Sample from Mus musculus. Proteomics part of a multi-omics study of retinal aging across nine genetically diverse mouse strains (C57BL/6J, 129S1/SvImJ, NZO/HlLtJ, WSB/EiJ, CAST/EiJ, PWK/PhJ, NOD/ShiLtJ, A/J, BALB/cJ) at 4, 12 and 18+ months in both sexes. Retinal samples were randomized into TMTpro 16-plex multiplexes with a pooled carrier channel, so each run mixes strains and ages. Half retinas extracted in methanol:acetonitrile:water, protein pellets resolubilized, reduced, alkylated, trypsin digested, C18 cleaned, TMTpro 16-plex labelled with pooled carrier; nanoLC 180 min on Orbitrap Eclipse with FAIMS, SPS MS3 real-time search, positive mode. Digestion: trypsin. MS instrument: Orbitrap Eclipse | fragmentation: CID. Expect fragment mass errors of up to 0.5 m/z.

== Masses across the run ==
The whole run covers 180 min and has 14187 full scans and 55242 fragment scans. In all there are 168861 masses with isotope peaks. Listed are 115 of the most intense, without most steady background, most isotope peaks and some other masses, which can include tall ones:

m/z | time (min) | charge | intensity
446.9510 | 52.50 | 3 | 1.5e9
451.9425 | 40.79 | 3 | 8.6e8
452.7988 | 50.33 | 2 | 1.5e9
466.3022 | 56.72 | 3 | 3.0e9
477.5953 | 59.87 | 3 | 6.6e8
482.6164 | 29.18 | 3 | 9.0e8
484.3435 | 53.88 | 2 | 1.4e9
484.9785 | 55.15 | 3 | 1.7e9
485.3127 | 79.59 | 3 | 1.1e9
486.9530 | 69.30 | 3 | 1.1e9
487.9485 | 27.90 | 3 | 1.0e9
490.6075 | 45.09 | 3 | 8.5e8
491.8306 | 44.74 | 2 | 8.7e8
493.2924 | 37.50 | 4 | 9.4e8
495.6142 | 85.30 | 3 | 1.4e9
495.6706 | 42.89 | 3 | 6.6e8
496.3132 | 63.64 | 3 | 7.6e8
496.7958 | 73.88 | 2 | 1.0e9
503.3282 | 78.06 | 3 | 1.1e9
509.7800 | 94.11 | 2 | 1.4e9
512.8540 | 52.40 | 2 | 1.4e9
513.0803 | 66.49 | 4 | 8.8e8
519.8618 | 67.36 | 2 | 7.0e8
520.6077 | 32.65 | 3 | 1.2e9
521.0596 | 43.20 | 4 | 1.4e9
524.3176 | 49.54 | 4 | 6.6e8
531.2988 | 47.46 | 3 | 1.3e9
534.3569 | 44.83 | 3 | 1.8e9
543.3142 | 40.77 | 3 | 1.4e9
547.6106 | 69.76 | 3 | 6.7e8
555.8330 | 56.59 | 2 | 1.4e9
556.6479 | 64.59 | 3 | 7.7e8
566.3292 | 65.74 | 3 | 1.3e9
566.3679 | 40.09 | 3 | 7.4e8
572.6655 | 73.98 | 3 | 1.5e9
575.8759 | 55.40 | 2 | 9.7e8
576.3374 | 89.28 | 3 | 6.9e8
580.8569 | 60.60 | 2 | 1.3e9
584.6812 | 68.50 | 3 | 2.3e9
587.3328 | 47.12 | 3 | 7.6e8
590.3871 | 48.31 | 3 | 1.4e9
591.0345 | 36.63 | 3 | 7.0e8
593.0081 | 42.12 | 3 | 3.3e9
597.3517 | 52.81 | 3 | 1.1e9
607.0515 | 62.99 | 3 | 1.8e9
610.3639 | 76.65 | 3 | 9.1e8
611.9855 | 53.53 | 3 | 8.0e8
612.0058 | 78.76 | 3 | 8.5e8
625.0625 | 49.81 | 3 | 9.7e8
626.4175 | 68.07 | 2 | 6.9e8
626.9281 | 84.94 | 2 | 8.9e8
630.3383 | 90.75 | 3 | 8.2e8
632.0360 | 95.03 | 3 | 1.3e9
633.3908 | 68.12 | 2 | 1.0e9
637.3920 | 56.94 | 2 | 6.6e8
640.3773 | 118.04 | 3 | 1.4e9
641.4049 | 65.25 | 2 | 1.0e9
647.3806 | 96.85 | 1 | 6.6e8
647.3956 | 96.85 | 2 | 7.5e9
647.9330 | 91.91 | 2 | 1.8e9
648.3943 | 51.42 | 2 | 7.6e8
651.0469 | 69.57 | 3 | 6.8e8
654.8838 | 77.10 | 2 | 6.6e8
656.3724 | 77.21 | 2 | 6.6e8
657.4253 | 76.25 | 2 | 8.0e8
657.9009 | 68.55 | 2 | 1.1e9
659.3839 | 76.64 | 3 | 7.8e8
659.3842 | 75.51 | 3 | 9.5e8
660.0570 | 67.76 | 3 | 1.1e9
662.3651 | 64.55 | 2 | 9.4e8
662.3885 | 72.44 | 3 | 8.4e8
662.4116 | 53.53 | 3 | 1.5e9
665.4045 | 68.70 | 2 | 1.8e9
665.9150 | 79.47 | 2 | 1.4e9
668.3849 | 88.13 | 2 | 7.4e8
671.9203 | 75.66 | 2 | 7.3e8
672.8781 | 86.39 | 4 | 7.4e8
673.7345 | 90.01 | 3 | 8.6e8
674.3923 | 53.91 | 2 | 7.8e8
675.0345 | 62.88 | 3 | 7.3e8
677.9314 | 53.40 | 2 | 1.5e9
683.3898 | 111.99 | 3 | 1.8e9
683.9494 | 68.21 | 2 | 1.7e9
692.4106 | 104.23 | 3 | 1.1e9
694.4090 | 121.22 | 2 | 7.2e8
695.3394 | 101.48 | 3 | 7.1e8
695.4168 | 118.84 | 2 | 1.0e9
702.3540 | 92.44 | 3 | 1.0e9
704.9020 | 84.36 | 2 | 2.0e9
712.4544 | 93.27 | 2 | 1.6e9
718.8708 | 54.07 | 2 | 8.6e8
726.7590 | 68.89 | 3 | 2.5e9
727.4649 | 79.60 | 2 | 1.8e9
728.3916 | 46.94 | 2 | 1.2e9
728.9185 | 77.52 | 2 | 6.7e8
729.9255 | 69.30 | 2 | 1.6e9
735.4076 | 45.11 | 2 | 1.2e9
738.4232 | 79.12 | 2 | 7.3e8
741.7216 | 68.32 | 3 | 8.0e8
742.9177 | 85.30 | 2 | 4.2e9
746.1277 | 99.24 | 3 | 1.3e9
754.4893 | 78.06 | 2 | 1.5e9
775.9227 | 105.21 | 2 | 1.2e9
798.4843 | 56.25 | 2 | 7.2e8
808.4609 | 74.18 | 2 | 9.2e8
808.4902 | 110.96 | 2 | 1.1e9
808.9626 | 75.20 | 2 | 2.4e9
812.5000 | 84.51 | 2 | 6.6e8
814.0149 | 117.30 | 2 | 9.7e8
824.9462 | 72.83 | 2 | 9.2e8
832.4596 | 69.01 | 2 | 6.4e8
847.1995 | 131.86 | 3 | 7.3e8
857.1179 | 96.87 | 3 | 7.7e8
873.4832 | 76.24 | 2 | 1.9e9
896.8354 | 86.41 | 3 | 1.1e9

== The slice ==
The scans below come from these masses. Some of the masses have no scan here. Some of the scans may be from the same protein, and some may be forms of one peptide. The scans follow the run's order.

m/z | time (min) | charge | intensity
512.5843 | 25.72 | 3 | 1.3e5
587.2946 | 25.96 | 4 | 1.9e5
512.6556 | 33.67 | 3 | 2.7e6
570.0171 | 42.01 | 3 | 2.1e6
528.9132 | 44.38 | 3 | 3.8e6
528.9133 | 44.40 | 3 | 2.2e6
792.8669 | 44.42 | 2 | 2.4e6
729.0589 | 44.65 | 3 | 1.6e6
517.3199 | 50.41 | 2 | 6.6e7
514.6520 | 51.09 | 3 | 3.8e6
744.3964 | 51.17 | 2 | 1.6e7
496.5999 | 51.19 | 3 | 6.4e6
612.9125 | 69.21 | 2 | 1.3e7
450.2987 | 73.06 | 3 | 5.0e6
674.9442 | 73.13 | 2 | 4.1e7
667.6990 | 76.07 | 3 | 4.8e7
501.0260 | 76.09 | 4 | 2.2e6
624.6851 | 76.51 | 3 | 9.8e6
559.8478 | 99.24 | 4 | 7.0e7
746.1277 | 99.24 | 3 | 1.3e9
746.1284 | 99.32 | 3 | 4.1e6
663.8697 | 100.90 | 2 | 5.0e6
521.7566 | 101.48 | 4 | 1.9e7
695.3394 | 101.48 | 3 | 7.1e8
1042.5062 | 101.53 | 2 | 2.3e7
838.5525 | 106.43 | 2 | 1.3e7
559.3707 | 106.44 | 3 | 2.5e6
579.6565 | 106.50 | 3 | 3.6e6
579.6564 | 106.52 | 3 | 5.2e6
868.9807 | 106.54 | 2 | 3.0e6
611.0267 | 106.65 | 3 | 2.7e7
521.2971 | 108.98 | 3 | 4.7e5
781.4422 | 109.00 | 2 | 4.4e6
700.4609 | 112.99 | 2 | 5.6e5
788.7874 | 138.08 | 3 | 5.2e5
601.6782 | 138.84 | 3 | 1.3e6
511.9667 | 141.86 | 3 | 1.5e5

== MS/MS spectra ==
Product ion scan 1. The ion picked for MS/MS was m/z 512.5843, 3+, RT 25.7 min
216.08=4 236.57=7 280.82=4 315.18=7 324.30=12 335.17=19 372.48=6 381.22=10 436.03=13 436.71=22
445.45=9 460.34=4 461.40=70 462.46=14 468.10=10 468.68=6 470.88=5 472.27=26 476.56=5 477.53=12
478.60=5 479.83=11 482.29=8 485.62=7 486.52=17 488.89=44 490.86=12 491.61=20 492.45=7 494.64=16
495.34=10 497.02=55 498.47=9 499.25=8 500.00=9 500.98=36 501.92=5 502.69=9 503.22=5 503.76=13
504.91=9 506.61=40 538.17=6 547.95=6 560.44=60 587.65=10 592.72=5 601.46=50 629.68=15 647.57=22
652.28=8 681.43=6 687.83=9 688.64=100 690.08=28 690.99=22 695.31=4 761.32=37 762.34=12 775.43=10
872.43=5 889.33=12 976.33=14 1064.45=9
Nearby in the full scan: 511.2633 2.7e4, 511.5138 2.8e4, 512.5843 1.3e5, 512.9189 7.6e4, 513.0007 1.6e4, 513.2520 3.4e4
Peptide: [+304.2071]-GVVSQC[+57.0215]EHC[+57.0215]R (confidence 0.99)
Fragment annotation: 236.57 = y3²⁺ | 324.30 = b4²⁺ | 335.17 = y2 | 381.22 = y5²⁺ | 445.45 = y6²⁺ | 461.40 = b2 | 462.46 = b2+i | 472.27 = y3 | 479.83 = y7-H2O²⁺ | 488.89 = y7²⁺ | 506.61 = prec-H2O³⁺ | 538.17 = y8²⁺ | 560.44 = b3 | 601.46 = b8²⁺ | 647.57 = b4 | 681.43 = b9²⁺ | 761.32 = y5 | 762.34 = y5+i | 775.43 = b5 | 872.43 = y6-NH3 | 889.33 = y6 | 976.33 = y7 | 1064.45 = b7

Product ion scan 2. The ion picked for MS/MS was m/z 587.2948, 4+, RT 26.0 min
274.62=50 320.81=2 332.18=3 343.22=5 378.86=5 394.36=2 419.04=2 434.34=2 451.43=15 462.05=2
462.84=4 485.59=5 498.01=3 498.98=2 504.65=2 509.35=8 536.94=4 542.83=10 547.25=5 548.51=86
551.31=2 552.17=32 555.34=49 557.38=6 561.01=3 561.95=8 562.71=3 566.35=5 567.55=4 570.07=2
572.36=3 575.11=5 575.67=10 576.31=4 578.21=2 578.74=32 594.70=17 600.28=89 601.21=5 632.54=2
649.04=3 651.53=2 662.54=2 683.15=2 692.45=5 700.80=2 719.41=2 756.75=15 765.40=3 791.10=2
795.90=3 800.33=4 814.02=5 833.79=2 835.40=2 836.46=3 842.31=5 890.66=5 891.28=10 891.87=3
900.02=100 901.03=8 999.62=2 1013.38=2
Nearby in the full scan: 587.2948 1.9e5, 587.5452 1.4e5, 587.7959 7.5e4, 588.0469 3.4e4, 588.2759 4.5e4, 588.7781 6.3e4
Peptide: [+304.2071]-ENHAGRPDDSENGDPK[+304.2071] (confidence 0.99)
Fragment annotation: 451.43 = y1 | 548.51 = y2 or b2 | 649.04 = b9²⁺ | 692.45 = b10²⁺ | 756.75 = b4 or b11²⁺ | 814.02 = b12²⁺ | 891.28 = b14-H2O²⁺ or y14-H2O²⁺ | 900.02 = b14²⁺ or y14²⁺

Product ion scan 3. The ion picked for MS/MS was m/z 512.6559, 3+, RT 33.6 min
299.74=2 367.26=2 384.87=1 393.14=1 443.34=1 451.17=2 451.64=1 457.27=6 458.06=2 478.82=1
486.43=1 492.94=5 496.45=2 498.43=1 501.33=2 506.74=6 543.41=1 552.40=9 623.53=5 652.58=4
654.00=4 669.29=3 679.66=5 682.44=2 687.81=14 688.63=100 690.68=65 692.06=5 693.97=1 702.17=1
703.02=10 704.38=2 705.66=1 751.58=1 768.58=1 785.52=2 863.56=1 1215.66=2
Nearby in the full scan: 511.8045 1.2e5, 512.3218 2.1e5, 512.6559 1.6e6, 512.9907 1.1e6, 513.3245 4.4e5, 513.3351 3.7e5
Peptide: [+304.2071]-RGPAVQATK[+304.2071] (confidence 0.90)
Fragment annotation: 457.27 = b6²⁺ | 492.94 = b7²⁺ | 506.74 = prec-H2O³⁺ | 552.40 = y2 | 623.53 = y3 | 785.52 = b5

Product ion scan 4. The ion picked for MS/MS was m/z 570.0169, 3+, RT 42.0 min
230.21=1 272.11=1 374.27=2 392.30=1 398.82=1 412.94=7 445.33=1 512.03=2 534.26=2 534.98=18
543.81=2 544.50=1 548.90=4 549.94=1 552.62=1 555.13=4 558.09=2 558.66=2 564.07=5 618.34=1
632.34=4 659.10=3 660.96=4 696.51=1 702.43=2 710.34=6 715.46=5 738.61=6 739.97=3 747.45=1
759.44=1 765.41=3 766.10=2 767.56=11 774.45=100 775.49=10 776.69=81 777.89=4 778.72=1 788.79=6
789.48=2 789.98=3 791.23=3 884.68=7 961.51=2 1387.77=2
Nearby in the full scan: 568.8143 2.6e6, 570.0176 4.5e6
Peptide: [+304.2071]-SK[+304.2071]PTQIGVNR (confidence 0.90)
Fragment annotation: 412.94 = b2²⁺ | 564.07 = prec-H2O³⁺ | 632.34 = b6²⁺ | 659.10 = y9²⁺ | 660.96 = b7²⁺ | 710.34 = b8²⁺ | 767.56 = b9²⁺ | 884.68 = y8

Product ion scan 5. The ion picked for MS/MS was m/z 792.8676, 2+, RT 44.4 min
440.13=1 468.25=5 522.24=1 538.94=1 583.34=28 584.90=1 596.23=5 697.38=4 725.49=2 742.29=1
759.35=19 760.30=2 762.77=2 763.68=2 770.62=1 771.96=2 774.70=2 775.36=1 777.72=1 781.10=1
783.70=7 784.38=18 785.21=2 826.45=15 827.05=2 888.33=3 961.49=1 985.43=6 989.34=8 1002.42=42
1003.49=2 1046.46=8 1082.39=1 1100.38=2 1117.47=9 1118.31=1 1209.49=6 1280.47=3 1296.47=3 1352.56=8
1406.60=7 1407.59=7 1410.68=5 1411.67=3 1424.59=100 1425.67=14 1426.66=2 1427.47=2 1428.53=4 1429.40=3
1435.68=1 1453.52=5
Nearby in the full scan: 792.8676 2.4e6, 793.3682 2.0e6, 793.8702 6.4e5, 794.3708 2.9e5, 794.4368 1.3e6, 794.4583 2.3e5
Peptide: [+304.2071]-YDNEYGYSNR (confidence 0.99)
Fragment annotation: 468.25 = b1 | 583.34 = b2 | 596.23 = y5 | 697.38 = b3 | 759.35 = y6 | 760.30 = y6+i | 826.45 = b4 | 888.33 = y7 | 985.43 = y8-NH3 | 989.34 = b5 | 1002.42 = y8 | 1003.49 = y8+i | 1046.46 = b6 | 1117.47 = y9 | 1118.31 = y9+i | 1209.49 = b7 | 1296.47 = b8 | 1410.68 = b9 | 1411.67 = b9+i

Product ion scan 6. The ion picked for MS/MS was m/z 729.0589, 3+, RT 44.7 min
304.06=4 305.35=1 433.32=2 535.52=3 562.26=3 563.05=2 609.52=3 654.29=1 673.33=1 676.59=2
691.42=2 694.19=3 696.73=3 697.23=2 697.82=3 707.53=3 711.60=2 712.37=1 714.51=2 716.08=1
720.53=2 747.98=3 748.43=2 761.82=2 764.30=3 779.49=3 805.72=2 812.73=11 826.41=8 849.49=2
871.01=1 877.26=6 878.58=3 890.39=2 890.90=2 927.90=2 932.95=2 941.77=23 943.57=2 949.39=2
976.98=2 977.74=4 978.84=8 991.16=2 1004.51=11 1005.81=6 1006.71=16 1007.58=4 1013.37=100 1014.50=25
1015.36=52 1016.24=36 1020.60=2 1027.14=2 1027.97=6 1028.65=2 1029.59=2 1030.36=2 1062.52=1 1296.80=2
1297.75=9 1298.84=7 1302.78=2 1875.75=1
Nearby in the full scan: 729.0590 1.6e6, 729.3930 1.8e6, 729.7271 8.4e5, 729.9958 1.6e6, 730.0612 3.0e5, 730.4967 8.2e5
Peptide: [+304.2071]-TETQNALK[+304.2071]EEEER (confidence 0.99)
Fragment annotation: 304.06 = y2 | 535.52 = b2 | 747.98 = b8²⁺ | 764.30 = b4 | 812.73 = b9²⁺ | 826.41 = y11²⁺ | 877.26 = b10²⁺ | 878.58 = b5 | 941.77 = b11²⁺ | 949.39 = b6 | 1062.52 = b7

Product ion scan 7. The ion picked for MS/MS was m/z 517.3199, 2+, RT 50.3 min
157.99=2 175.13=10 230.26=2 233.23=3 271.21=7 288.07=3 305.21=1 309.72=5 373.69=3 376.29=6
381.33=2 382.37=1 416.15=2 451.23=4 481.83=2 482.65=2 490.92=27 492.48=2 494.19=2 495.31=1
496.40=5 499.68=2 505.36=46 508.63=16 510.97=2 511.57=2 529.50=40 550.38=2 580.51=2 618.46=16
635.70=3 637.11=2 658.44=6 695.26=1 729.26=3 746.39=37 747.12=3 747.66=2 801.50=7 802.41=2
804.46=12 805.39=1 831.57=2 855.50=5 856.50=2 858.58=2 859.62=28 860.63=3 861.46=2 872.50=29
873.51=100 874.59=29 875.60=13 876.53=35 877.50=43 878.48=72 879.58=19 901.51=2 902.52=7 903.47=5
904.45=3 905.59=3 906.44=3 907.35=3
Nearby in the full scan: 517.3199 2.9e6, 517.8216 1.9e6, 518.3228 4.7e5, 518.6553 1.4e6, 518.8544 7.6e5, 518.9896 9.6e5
Peptide: unassigned

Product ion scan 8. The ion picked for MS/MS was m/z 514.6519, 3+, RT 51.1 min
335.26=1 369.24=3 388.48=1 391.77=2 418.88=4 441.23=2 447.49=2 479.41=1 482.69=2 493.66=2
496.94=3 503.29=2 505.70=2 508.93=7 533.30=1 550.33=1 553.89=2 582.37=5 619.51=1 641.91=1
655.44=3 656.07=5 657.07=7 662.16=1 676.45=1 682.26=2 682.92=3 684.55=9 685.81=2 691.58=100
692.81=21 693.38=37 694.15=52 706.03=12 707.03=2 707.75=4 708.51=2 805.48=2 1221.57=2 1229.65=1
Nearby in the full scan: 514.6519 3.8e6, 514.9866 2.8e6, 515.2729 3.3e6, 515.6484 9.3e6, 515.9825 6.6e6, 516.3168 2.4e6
Peptide: [+304.2071]-K[+304.2071]VGVNGFGR (confidence 0.90)
Fragment annotation: 369.24 = b1²⁺ | 418.88 = b2²⁺ | 496.94 = b4²⁺ | 508.93 = prec-H2O³⁺ | 550.33 = y5 | 553.89 = b5²⁺ | 582.37 = b6²⁺ | 656.07 = b7²⁺ | 684.55 = b8²⁺ | 706.03 = y7 | 707.03 = y7+i | 805.48 = y8

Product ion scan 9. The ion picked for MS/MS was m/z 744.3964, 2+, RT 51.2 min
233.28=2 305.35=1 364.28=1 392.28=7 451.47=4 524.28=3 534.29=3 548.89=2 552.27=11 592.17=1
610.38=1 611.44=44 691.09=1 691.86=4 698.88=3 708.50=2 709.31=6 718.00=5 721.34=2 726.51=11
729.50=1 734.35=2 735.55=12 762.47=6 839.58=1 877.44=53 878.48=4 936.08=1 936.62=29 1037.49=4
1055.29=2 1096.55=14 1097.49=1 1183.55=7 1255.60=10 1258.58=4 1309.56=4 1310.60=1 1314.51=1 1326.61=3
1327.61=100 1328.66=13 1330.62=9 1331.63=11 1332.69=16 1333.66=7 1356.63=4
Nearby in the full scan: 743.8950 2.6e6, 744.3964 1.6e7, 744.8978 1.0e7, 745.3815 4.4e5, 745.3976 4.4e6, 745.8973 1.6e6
Peptide: [+304.2071]-SC[+57.0215]PLDC[+57.0215]K[+304.2071] (confidence 0.99)
Fragment annotation: 392.28 = b1 | 451.47 = y1 | 524.28 = a2 | 534.29 = b2-H2O | 552.27 = b2 | 611.44 = y2 | 709.31 = y3-NH3 | 726.51 = y3 | 735.55 = prec-H2O²⁺ | 762.47 = b4 | 877.44 = b5 | 878.48 = b5+i | 936.62 = y5 | 1037.49 = b6 | 1096.55 = y6 | 1097.49 = y6+i

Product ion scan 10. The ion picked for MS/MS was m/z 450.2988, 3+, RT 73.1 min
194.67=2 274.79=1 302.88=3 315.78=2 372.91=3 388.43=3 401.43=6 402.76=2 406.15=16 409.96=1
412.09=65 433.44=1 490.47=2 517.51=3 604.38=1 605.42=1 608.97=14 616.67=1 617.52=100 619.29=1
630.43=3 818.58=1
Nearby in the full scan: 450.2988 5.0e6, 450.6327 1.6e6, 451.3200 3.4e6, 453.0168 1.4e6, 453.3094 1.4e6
Peptide: [+304.2071]-LVINGK[+304.2071]P (confidence 0.99)
Fragment annotation: 372.91 = b4²⁺ | 401.43 = b5²⁺ | 517.51 = b2 | 617.52 = b6²⁺ | 630.43 = b3

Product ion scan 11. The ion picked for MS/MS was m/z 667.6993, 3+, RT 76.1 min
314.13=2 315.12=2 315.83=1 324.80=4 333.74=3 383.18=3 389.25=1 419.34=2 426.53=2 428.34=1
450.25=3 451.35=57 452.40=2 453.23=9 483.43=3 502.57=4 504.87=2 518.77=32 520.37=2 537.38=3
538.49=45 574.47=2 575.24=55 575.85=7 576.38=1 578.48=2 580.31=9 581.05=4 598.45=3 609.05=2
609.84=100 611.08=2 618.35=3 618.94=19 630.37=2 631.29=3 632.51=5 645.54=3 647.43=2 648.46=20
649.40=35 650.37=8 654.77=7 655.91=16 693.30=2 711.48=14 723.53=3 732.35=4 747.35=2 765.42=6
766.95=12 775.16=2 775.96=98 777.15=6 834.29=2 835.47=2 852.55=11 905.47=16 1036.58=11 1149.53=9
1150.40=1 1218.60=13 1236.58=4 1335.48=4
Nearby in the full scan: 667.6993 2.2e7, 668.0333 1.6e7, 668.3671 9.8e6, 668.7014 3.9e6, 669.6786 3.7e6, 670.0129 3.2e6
Peptide: [+304.2071]-EVDEQMLSVQSK[+304.2071] (confidence 0.99)
Fragment annotation: 333.74 = y3²⁺ | 451.35 = y1 | 452.40 = y1+i | 453.23 = b5²⁺ | 483.43 = y6²⁺ | 518.77 = b6²⁺ | 520.37 = y2-H2O | 538.49 = y2 | 575.24 = b7²⁺ | 609.84 = b8-H2O²⁺ | 618.94 = b8²⁺ | 648.46 = b3 or y3-H2O | 649.40 = y3-NH3 | 650.37 = y3-NH3+i | 723.53 = b10-H2O²⁺ | 732.35 = b10²⁺ | 765.42 = y4 | 766.95 = b11-H2O²⁺ | 775.96 = b11²⁺ | 835.47 = y5-NH3 | 852.55 = y5 | 905.47 = b5 | 1036.58 = b6 | 1149.53 = b7 | 1150.40 = b7+i | 1218.60 = b8-H2O | 1236.58 = b8

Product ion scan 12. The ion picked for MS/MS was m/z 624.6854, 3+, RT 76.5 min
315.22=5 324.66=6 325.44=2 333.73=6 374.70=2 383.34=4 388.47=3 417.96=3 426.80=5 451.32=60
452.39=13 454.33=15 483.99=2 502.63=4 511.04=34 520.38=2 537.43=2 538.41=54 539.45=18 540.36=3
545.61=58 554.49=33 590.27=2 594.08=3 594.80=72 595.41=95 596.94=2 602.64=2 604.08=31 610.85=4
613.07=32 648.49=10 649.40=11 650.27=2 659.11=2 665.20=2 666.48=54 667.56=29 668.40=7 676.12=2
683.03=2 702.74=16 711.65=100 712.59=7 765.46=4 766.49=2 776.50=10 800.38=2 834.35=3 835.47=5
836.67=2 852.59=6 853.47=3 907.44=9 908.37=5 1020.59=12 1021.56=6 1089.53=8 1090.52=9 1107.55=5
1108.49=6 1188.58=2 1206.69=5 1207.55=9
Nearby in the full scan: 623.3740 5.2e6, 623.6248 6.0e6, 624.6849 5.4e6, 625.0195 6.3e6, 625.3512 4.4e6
Relative to scan 11, this peptide measures about 129.04 Da lighter. Shared peaks include scan 11's y1, y2, y3²⁺, y4 and y5. Shifted by that mass, divided by the ion's charge: that scan's b5 to 776.50 (b4 here), b6 to 907.44 (b5 here), b6²⁺ to 454.33 (b5²⁺ here), b7 to 1020.59 (b6 here), b7²⁺ to 511.04 (b6²⁺ here).
Peptide: [+304.2071]-VDEQMLSVQSK[+304.2071] (confidence 0.99)
Fragment annotation: 333.73 = y3²⁺ | 383.34 = y4²⁺ | 426.80 = y5²⁺ | 451.32 = y1 | 452.39 = y1+i | 454.33 = b5²⁺ | 511.04 = b6²⁺ | 538.41 = y2 | 539.45 = y2+i | 545.61 = b7-H2O²⁺ | 554.49 = b7²⁺ | 594.80 = b8-H2O²⁺ | 604.08 = b8²⁺ | 613.07 = y8²⁺ | 648.49 = b3 or y3-H2O | 649.40 = y3-NH3 | 650.27 = y3-NH3+i | 666.48 = y3 | 667.56 = y3+i | 711.65 = b10²⁺ | 765.46 = y4 | 766.49 = y4+i | 776.50 = b4 | 852.59 = y5 | 853.47 = y5+i | 907.44 = b5 | 908.37 = b5+i | 1020.59 = b6 | 1021.56 = b6+i | 1107.55 = b7 | 1206.69 = b8

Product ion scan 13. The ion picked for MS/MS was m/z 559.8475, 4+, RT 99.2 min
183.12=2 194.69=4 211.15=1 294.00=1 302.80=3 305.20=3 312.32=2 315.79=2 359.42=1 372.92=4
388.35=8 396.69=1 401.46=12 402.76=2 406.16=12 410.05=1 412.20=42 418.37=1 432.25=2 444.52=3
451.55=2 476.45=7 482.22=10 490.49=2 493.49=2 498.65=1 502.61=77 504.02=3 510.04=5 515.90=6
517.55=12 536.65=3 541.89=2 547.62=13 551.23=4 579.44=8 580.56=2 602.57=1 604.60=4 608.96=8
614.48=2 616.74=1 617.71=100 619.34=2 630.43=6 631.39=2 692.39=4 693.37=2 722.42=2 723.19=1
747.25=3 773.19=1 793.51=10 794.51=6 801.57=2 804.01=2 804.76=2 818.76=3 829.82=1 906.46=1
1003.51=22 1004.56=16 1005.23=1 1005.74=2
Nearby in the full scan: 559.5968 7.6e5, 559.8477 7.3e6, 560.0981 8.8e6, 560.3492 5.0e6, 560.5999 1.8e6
Compared with scan 10, the neutral mass is about 887.49 Da heavier. Shared peaks include scan 10's b2, b3, b5²⁺ and b6²⁺.
Peptide: [+304.2071]-LVINGK[+304.2071]PITIFQER (confidence 0.99)
Fragment annotation: 401.46 = b5²⁺ | 502.61 = y8²⁺ | 517.55 = b2 | 579.44 = y4 | 580.56 = y4+i | 617.71 = b6²⁺ | 630.43 = b3 | 631.39 = b3+i | 692.39 = y5 | 747.25 = y10²⁺ | 793.51 = y6 | 794.51 = y6+i | 801.57 = b5 | 804.01 = y11²⁺ | 1003.51 = y8 | 1004.56 = y8+i

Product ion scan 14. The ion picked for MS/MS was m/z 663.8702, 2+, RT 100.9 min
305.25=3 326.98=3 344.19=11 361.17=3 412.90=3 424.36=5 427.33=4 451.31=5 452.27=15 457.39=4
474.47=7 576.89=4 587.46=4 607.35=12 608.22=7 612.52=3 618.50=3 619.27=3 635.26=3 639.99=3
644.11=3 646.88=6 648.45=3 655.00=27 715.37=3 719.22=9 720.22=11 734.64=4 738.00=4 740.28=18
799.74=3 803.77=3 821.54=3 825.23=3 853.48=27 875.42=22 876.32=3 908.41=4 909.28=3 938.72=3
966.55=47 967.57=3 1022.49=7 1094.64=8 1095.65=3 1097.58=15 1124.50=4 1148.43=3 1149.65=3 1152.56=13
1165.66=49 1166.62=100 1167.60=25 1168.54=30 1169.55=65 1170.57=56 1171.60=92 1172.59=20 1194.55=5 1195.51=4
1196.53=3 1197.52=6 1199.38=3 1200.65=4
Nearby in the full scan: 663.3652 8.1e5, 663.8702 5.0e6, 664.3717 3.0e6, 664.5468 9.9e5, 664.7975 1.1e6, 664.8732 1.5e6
Peptide: [+304.2071]-FC[+57.0215]QLLWR (confidence 0.90)
Fragment annotation: 344.19 = y2-NH3 | 361.17 = y2 | 424.36 = a1 | 452.27 = b1 | 587.46 = y4 | 655.00 = prec-H2O²⁺ | 715.37 = y5 | 740.28 = b3 | 853.48 = b4 | 875.42 = y6 | 876.32 = y6+i | 966.55 = b5 | 967.57 = b5+i | 1152.56 = b6

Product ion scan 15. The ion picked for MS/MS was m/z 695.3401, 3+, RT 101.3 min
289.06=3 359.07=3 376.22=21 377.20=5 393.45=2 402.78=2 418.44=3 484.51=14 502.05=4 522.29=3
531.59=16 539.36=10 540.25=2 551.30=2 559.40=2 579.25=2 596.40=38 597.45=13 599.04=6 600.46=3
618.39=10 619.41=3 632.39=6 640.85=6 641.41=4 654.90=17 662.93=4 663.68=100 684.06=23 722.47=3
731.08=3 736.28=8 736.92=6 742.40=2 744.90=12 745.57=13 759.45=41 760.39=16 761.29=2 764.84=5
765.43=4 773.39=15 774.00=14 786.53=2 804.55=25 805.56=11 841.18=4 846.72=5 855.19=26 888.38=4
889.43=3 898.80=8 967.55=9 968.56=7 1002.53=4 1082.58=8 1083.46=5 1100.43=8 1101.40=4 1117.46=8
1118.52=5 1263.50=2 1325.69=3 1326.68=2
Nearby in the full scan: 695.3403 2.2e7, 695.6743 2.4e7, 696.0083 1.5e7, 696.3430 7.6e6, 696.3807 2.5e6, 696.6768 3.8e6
Against scan 5, this peptide measures about 499.28 Da heavier. The peaks in common include that scan's y5, y6, y7, y8 and y9. Moved by the same mass: scan 5's b1 to 967.55 (b5 here), b2 to 1082.58 (b6 here), b4 to 1325.69 (b8 here).
Peptide: [+304.2071]-LISWYDNEYGYSNR (confidence 0.99)
Fragment annotation: 289.06 = y2 | 376.22 = y3 | 377.20 = y3+i | 418.44 = b1 | 484.51 = b5²⁺ | 502.05 = y8²⁺ | 522.29 = y4-NH3 | 531.59 = b2 | 539.36 = y4 | 540.25 = y4+i | 559.40 = y9²⁺ | 579.25 = y5-NH3 | 596.40 = y5 | 597.45 = y5+i | 599.04 = b7²⁺ | 600.46 = b3-H2O | 618.39 = b3 | 619.41 = b3+i | 640.85 = y10²⁺ | 663.68 = b8²⁺ | 742.40 = y6-NH3 | 744.90 = b9²⁺ | 759.45 = y6 | 760.39 = y6+i | 773.39 = b10²⁺ | 786.53 = b4-H2O | 804.55 = b4 | 805.56 = b4+i | 855.19 = b11²⁺ | 888.38 = y7 | 967.55 = b5 | 1002.53 = y8 | 1082.58 = b6 | 1083.46 = b6+i | 1100.43 = y9-NH3 | 1101.40 = y9-NH3+i | 1117.46 = y9 | 1118.52 = y9+i | 1325.69 = b8 | 1326.68 = b8+i

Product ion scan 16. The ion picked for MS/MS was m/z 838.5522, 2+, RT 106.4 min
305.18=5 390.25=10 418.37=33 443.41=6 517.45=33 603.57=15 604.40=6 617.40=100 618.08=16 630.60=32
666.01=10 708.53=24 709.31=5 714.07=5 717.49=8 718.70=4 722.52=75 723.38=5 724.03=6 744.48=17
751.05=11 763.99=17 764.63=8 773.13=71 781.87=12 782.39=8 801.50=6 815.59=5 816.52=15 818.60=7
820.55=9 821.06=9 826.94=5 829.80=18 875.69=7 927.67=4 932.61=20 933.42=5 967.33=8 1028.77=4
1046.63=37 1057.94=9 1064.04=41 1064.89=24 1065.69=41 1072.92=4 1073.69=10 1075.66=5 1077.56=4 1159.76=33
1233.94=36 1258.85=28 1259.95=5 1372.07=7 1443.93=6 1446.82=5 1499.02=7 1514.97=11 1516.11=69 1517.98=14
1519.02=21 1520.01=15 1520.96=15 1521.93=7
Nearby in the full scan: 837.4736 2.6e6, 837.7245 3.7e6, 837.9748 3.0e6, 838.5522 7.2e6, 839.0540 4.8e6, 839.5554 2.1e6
Compared with scan 10, the neutral mass is about 327.22 Da heavier. The peaks in common include that scan's b2, b3 and b6²⁺.
Peptide: [+304.2071]-LVINGK[+304.2071]PITI (confidence 0.99)
Fragment annotation: 390.25 = a1 | 418.37 = b1 | 443.41 = y4 | 517.45 = b2 | 617.40 = b6²⁺ | 630.60 = b3 | 666.01 = b7²⁺ | 722.52 = b8²⁺ | 744.48 = b4 | 773.13 = b9²⁺ | 801.50 = b5 | 829.80 = prec-H2O²⁺ | 875.69 = y5 | 932.61 = y6 | 933.42 = y6+i | 1028.77 = y7-H2O | 1046.63 = y7 | 1159.76 = y8 | 1233.94 = b6 | 1258.85 = y9 | 1259.95 = y9+i | 1443.93 = b8

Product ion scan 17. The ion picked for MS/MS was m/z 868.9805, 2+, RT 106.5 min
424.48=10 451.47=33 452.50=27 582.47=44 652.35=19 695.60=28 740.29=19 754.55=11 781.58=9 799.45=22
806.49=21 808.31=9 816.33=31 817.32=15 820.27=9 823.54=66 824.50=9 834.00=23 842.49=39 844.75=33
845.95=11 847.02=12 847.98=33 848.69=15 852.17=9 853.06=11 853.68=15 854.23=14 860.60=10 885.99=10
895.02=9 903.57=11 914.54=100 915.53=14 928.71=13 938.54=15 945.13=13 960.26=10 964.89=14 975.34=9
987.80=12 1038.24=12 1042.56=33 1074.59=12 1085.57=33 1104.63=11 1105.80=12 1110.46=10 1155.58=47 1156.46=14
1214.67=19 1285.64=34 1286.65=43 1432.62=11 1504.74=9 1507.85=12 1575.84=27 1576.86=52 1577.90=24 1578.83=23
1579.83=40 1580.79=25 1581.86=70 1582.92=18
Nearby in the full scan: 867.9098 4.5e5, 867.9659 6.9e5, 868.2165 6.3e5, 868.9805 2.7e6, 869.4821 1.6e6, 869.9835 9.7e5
Peptide: [+304.2071]-FAEFDQIMK[+304.2071] (confidence 0.99)
Fragment annotation: 424.48 = a1 | 451.47 = y1 | 582.47 = y2 | 652.35 = b3 | 695.60 = y3 | 781.58 = b4-H2O | 799.45 = b4 | 806.49 = y4-NH3 | 823.54 = y4 | 824.50 = y4+i | 914.54 = b5 | 915.53 = b5+i | 938.54 = y5 | 1042.56 = b6 | 1085.57 = y6 | 1155.58 = b7 | 1156.46 = b7+i | 1214.67 = y7 | 1285.64 = y8 | 1286.65 = b8

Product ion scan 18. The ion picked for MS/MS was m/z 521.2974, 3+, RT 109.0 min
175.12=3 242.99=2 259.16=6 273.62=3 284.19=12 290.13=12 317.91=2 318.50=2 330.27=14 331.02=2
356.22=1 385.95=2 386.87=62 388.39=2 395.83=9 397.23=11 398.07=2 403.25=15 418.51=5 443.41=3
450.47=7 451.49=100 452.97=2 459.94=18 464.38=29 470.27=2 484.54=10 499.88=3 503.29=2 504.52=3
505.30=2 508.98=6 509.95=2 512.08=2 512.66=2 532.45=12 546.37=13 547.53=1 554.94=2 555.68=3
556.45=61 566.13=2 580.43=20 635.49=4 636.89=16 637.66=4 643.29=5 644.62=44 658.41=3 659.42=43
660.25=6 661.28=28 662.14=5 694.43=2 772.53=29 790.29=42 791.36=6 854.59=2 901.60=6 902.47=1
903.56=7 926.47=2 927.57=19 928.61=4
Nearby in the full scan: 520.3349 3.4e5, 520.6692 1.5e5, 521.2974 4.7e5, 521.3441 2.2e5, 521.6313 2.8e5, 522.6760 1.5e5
Peptide: [+304.2071]-IQLLEEELDR (confidence 0.99)
Fragment annotation: 175.12 = y1 | 290.13 = y2 | 330.27 = b3²⁺ | 386.87 = y6-H2O²⁺ or b4²⁺ | 395.83 = y6²⁺ | 403.25 = y3 | 451.49 = b5²⁺ | 508.98 = y8²⁺ | 532.45 = y4 | 546.37 = b2 | 547.53 = b2+i | 580.43 = b7²⁺ | 636.89 = b8²⁺ | 643.29 = y5-H2O | 659.42 = b3 | 660.25 = b3+i | 661.28 = y5 | 662.14 = y5+i | 772.53 = b4 | 790.29 = y6 | 791.36 = y6+i | 901.60 = b5 | 902.47 = b5+i | 903.56 = y7

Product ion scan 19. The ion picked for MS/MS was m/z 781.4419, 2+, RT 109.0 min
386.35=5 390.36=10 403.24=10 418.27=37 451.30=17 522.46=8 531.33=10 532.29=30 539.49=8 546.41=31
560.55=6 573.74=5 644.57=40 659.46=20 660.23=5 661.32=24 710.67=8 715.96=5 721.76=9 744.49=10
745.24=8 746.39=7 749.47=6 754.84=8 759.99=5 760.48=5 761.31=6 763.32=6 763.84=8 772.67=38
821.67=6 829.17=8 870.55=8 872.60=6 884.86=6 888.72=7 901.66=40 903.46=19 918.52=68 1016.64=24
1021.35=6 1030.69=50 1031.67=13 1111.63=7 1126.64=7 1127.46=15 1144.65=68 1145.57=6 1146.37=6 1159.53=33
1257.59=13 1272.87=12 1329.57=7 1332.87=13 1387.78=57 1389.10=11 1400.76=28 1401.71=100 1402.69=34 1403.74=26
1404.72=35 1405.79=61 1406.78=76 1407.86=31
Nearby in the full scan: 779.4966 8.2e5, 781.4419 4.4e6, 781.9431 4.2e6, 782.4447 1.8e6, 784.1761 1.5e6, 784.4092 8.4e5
Same neutral mass as scan 18, in a different charge state and at about the same time. Recurring here: scan 18's b2, b3, b5, y3, y4, y5 and y7.
Peptide: [+304.2071]-IQLLEEELDR (confidence 0.99)
Fragment annotation: 386.35 = y3-NH3 | 390.36 = a1 | 403.24 = y3 | 418.27 = b1 | 532.29 = y4 | 546.41 = b2 | 659.46 = b3 | 661.32 = y5 | 744.49 = a4 | 772.67 = prec-H2O²⁺ | 901.66 = b5 | 903.46 = y7 | 1016.64 = y8 | 1030.69 = b6 | 1031.67 = b6+i | 1126.64 = y9-H2O | 1144.65 = y9 | 1145.57 = y9+i | 1159.53 = b7 | 1272.87 = b8 | 1387.78 = b9

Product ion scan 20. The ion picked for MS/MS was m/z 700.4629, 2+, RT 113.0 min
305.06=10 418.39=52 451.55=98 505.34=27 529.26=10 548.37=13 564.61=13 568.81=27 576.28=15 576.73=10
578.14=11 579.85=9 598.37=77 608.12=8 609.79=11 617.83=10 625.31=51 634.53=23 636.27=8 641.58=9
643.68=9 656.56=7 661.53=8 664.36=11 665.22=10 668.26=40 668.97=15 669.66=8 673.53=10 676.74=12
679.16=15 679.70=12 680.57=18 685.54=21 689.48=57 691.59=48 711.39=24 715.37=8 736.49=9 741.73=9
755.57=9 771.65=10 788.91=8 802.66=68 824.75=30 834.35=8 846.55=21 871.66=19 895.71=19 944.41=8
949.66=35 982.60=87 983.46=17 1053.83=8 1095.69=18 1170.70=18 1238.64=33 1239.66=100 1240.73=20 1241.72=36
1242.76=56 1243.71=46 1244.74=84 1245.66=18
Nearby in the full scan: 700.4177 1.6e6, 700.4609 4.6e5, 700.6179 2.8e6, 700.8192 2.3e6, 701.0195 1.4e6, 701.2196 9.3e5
Peptide: [+304.2071]-LSAILFK[+304.2071] (confidence 0.50); or [+304.2071]-LSALLFK[+304.2071] (confidence 0.50)
Fragment annotation (top candidate): 418.39 = b1 | 451.55 = y1 | 505.34 = b2 | 548.37 = a3 | 576.28 = b3 | 598.37 = y2 | 661.53 = a4 | 689.48 = b4 | 691.59 = prec-H2O²⁺ | 711.39 = y3 | 802.66 = b5 | 824.75 = y4 | 895.71 = y5 | 949.66 = b6 | 982.60 = y6 | 983.46 = y6+i

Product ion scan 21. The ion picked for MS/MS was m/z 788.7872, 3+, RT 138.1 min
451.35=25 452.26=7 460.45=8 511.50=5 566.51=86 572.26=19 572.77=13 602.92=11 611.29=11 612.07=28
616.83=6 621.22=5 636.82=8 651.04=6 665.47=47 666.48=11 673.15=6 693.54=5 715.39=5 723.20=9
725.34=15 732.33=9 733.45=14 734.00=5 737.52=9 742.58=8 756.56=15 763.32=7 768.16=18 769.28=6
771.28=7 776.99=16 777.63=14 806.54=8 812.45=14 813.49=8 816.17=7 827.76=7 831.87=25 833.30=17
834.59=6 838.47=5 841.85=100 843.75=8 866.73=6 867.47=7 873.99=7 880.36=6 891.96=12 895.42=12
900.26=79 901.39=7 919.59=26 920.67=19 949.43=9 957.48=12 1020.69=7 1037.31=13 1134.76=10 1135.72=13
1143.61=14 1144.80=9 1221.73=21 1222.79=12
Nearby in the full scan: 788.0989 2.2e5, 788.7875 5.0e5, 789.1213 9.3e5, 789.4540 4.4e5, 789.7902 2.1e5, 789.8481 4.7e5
Peptide: [+304.2071]-QLFLITNSPFSFVDK[+304.2071] (confidence 0.99)
Fragment annotation: 451.35 = y1 | 452.26 = y1+i | 566.51 = y2 | 572.26 = y7²⁺ | 611.29 = b8²⁺ | 651.04 = b9-H2O²⁺ | 665.47 = y3 | 666.48 = y3+i | 693.54 = b3 | 733.45 = b10²⁺ | 768.16 = b11-H2O²⁺ | 776.99 = b11²⁺ | 806.54 = b4 | 812.45 = y4 | 813.49 = y4+i | 841.85 = b12-H2O²⁺ | 900.26 = b13²⁺ | 919.59 = b5 | 920.67 = b5+i | 957.48 = b14²⁺ | 1020.69 = b6 | 1134.76 = b7 | 1143.61 = y7 | 1144.80 = y7+i | 1221.73 = b8 | 1222.79 = b8+i

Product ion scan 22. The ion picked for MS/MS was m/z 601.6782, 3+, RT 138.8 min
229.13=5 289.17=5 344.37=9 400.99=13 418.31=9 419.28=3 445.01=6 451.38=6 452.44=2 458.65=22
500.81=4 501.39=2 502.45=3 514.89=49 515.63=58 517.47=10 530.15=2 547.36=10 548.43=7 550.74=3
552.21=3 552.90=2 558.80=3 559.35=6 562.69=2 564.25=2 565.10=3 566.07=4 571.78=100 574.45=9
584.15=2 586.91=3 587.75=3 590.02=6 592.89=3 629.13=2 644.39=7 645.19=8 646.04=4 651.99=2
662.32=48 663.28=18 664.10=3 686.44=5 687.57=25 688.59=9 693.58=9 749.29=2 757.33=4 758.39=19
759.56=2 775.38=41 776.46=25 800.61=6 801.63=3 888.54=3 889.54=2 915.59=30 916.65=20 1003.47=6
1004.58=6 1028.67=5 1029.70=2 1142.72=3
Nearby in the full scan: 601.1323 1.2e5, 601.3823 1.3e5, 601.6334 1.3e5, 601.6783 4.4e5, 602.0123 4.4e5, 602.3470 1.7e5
Peptide: [+304.2071]-LVGILDILDEENR (confidence 0.99)
Fragment annotation: 289.17 = y2 | 344.37 = b4²⁺ | 400.99 = b5²⁺ | 418.31 = b1 or y3 | 445.01 = y7²⁺ | 458.65 = b6²⁺ | 502.45 = y8²⁺ | 514.89 = b7²⁺ | 517.47 = b2 | 547.36 = y4 | 558.80 = y9²⁺ | 571.78 = b8²⁺ | 574.45 = b3 | 629.13 = b9²⁺ | 662.32 = y5 | 663.28 = y5+i | 687.57 = b4 | 688.59 = b4+i | 693.58 = y12²⁺ or b10²⁺ | 758.39 = y6-NH3 or b11²⁺ | 775.38 = y6 | 776.46 = y6+i | 800.61 = b5 | 801.63 = b5+i | 888.54 = y7 | 915.59 = b6 | 916.65 = b6+i | 1003.47 = y8 | 1028.67 = b7 | 1029.70 = b7+i

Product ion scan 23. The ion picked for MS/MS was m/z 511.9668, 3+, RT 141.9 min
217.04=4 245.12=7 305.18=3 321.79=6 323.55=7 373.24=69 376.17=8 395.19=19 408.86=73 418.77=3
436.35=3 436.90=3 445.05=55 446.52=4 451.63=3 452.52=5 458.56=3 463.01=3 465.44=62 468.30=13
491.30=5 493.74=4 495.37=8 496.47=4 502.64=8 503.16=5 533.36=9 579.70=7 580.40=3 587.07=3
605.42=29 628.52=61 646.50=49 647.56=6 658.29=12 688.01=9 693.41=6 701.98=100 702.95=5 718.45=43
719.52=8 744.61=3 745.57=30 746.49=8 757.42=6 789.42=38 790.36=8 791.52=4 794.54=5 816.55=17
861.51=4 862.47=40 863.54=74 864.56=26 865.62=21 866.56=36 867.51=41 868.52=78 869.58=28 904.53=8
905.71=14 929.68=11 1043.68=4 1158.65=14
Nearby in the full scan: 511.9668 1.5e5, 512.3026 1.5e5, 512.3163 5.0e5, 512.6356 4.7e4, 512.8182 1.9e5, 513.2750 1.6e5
Peptide: [+304.2071]-VEIVAINDPFI (confidence 0.99)
Fragment annotation: 408.86 = b5²⁺ | 465.44 = b6²⁺ | 491.30 = y4 | 533.36 = b2 | 605.42 = y5 | 628.52 = b9²⁺ | 646.50 = b3 | 647.56 = b3+i | 701.98 = b10²⁺ | 718.45 = y6 | 719.52 = y6+i | 745.57 = b4 | 746.49 = b4+i | 789.42 = y7 | 790.36 = y7+i | 816.55 = b5 | 929.68 = b6 | 1043.68 = b7 | 1158.65 = b8

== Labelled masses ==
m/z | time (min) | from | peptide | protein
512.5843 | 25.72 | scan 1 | [+304.2071]-GVVSQC[+57.0215]EHC[+57.0215]R | Zmym3
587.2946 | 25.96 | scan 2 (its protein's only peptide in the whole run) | [+304.2071]-ENHAGRPDDSENGDPK[+304.2071] | Ank3 (rests on one peptide)
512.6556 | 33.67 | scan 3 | [+304.2071]-RGPAVQATK[+304.2071] | Myo6
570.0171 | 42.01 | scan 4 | [+304.2071]-SK[+304.2071]PTQIGVNR | Znf638
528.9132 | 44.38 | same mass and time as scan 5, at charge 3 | [+304.2071]-YDNEYGYSNR | Gapdh (or a close relative)
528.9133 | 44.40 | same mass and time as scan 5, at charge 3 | [+304.2071]-YDNEYGYSNR | Gapdh (or a close relative)
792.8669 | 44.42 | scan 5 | [+304.2071]-YDNEYGYSNR | Gapdh (or a close relative)
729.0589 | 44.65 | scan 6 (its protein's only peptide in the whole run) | [+304.2071]-TETQNALK[+304.2071]EEEER | Atrx (rests on one peptide)
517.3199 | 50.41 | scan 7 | unknown | -
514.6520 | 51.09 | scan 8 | [+304.2071]-K[+304.2071]VGVNGFGR | Gapdh
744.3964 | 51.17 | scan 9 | [+304.2071]-SC[+57.0215]PLDC[+57.0215]K[+304.2071] | Srsf3
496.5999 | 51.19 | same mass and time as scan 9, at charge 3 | [+304.2071]-SC[+57.0215]PLDC[+57.0215]K[+304.2071] | Srsf3
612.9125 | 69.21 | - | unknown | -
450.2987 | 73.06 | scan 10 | [+304.2071]-LVINGK[+304.2071]P | Gapdh (or a close relative)
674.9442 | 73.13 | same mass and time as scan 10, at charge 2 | [+304.2071]-LVINGK[+304.2071]P | Gapdh (or a close relative)
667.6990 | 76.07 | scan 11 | [+304.2071]-EVDEQMLSVQSK[+304.2071] | Tubb4a
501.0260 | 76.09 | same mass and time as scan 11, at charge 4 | [+304.2071]-EVDEQMLSVQSK[+304.2071] | Tubb4a
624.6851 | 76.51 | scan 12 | [+304.2071]-VDEQMLSVQSK[+304.2071] | Tubb4a
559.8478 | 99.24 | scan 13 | [+304.2071]-LVINGK[+304.2071]PITIFQER | Gapdh
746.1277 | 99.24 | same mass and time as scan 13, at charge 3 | [+304.2071]-LVINGK[+304.2071]PITIFQER | Gapdh
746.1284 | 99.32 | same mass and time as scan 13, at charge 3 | [+304.2071]-LVINGK[+304.2071]PITIFQER | Gapdh
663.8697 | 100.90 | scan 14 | [+304.2071]-FC[+57.0215]QLLWR | -
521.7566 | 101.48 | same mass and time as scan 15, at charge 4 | [+304.2071]-LISWYDNEYGYSNR | Gapdh
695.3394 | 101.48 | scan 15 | [+304.2071]-LISWYDNEYGYSNR | Gapdh
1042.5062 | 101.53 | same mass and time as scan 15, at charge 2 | [+304.2071]-LISWYDNEYGYSNR | Gapdh
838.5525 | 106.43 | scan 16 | [+304.2071]-LVINGK[+304.2071]PITI | Gapdh
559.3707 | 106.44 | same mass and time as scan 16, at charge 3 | [+304.2071]-LVINGK[+304.2071]PITI | Gapdh
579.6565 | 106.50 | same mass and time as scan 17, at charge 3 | [+304.2071]-FAEFDQIMK[+304.2071] | Myo6
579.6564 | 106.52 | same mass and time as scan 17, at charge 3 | [+304.2071]-FAEFDQIMK[+304.2071] | Myo6
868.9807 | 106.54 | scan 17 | [+304.2071]-FAEFDQIMK[+304.2071] | Myo6
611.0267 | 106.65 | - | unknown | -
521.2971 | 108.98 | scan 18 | [+304.2071]-IQLLEEELDR | Tpm4
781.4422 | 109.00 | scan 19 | [+304.2071]-IQLLEEELDR | Tpm4
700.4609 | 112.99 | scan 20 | [+304.2071]-LSAILFK[+304.2071] (I or L uncertain) | Bptf
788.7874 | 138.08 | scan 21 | [+304.2071]-QLFLITNSPFSFVDK[+304.2071] | Nt5dc2
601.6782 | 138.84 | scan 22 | [+304.2071]-LVGILDILDEENR | Myo6
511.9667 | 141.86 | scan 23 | [+304.2071]-VEIVAINDPFI | Gapdh

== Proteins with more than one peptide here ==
- Scans 3, 17 and 22: 3 peptides of Unconventional myosin-VI (Myo6, Q64331). These scans cover residues 522-534, 763-771 and 1036-1044 of its 1262 residues.
- Scans 5, 8, 10, 13, 15, 16 and 23: 7 peptides of Glyceraldehyde-3-phosphate dehydrogenase (Gapdh, P16858). These scans cover residues 3-11, 26-36, 65-78 and 308-321 of its 333 residues. 2 of the peptides could also come from a close relative.
- Scans 11 and 12: 2 peptides of Tubulin beta-4A chain (Tubb4a, Q9D6F9). These scans cover residues 325-336 of its 444 residues.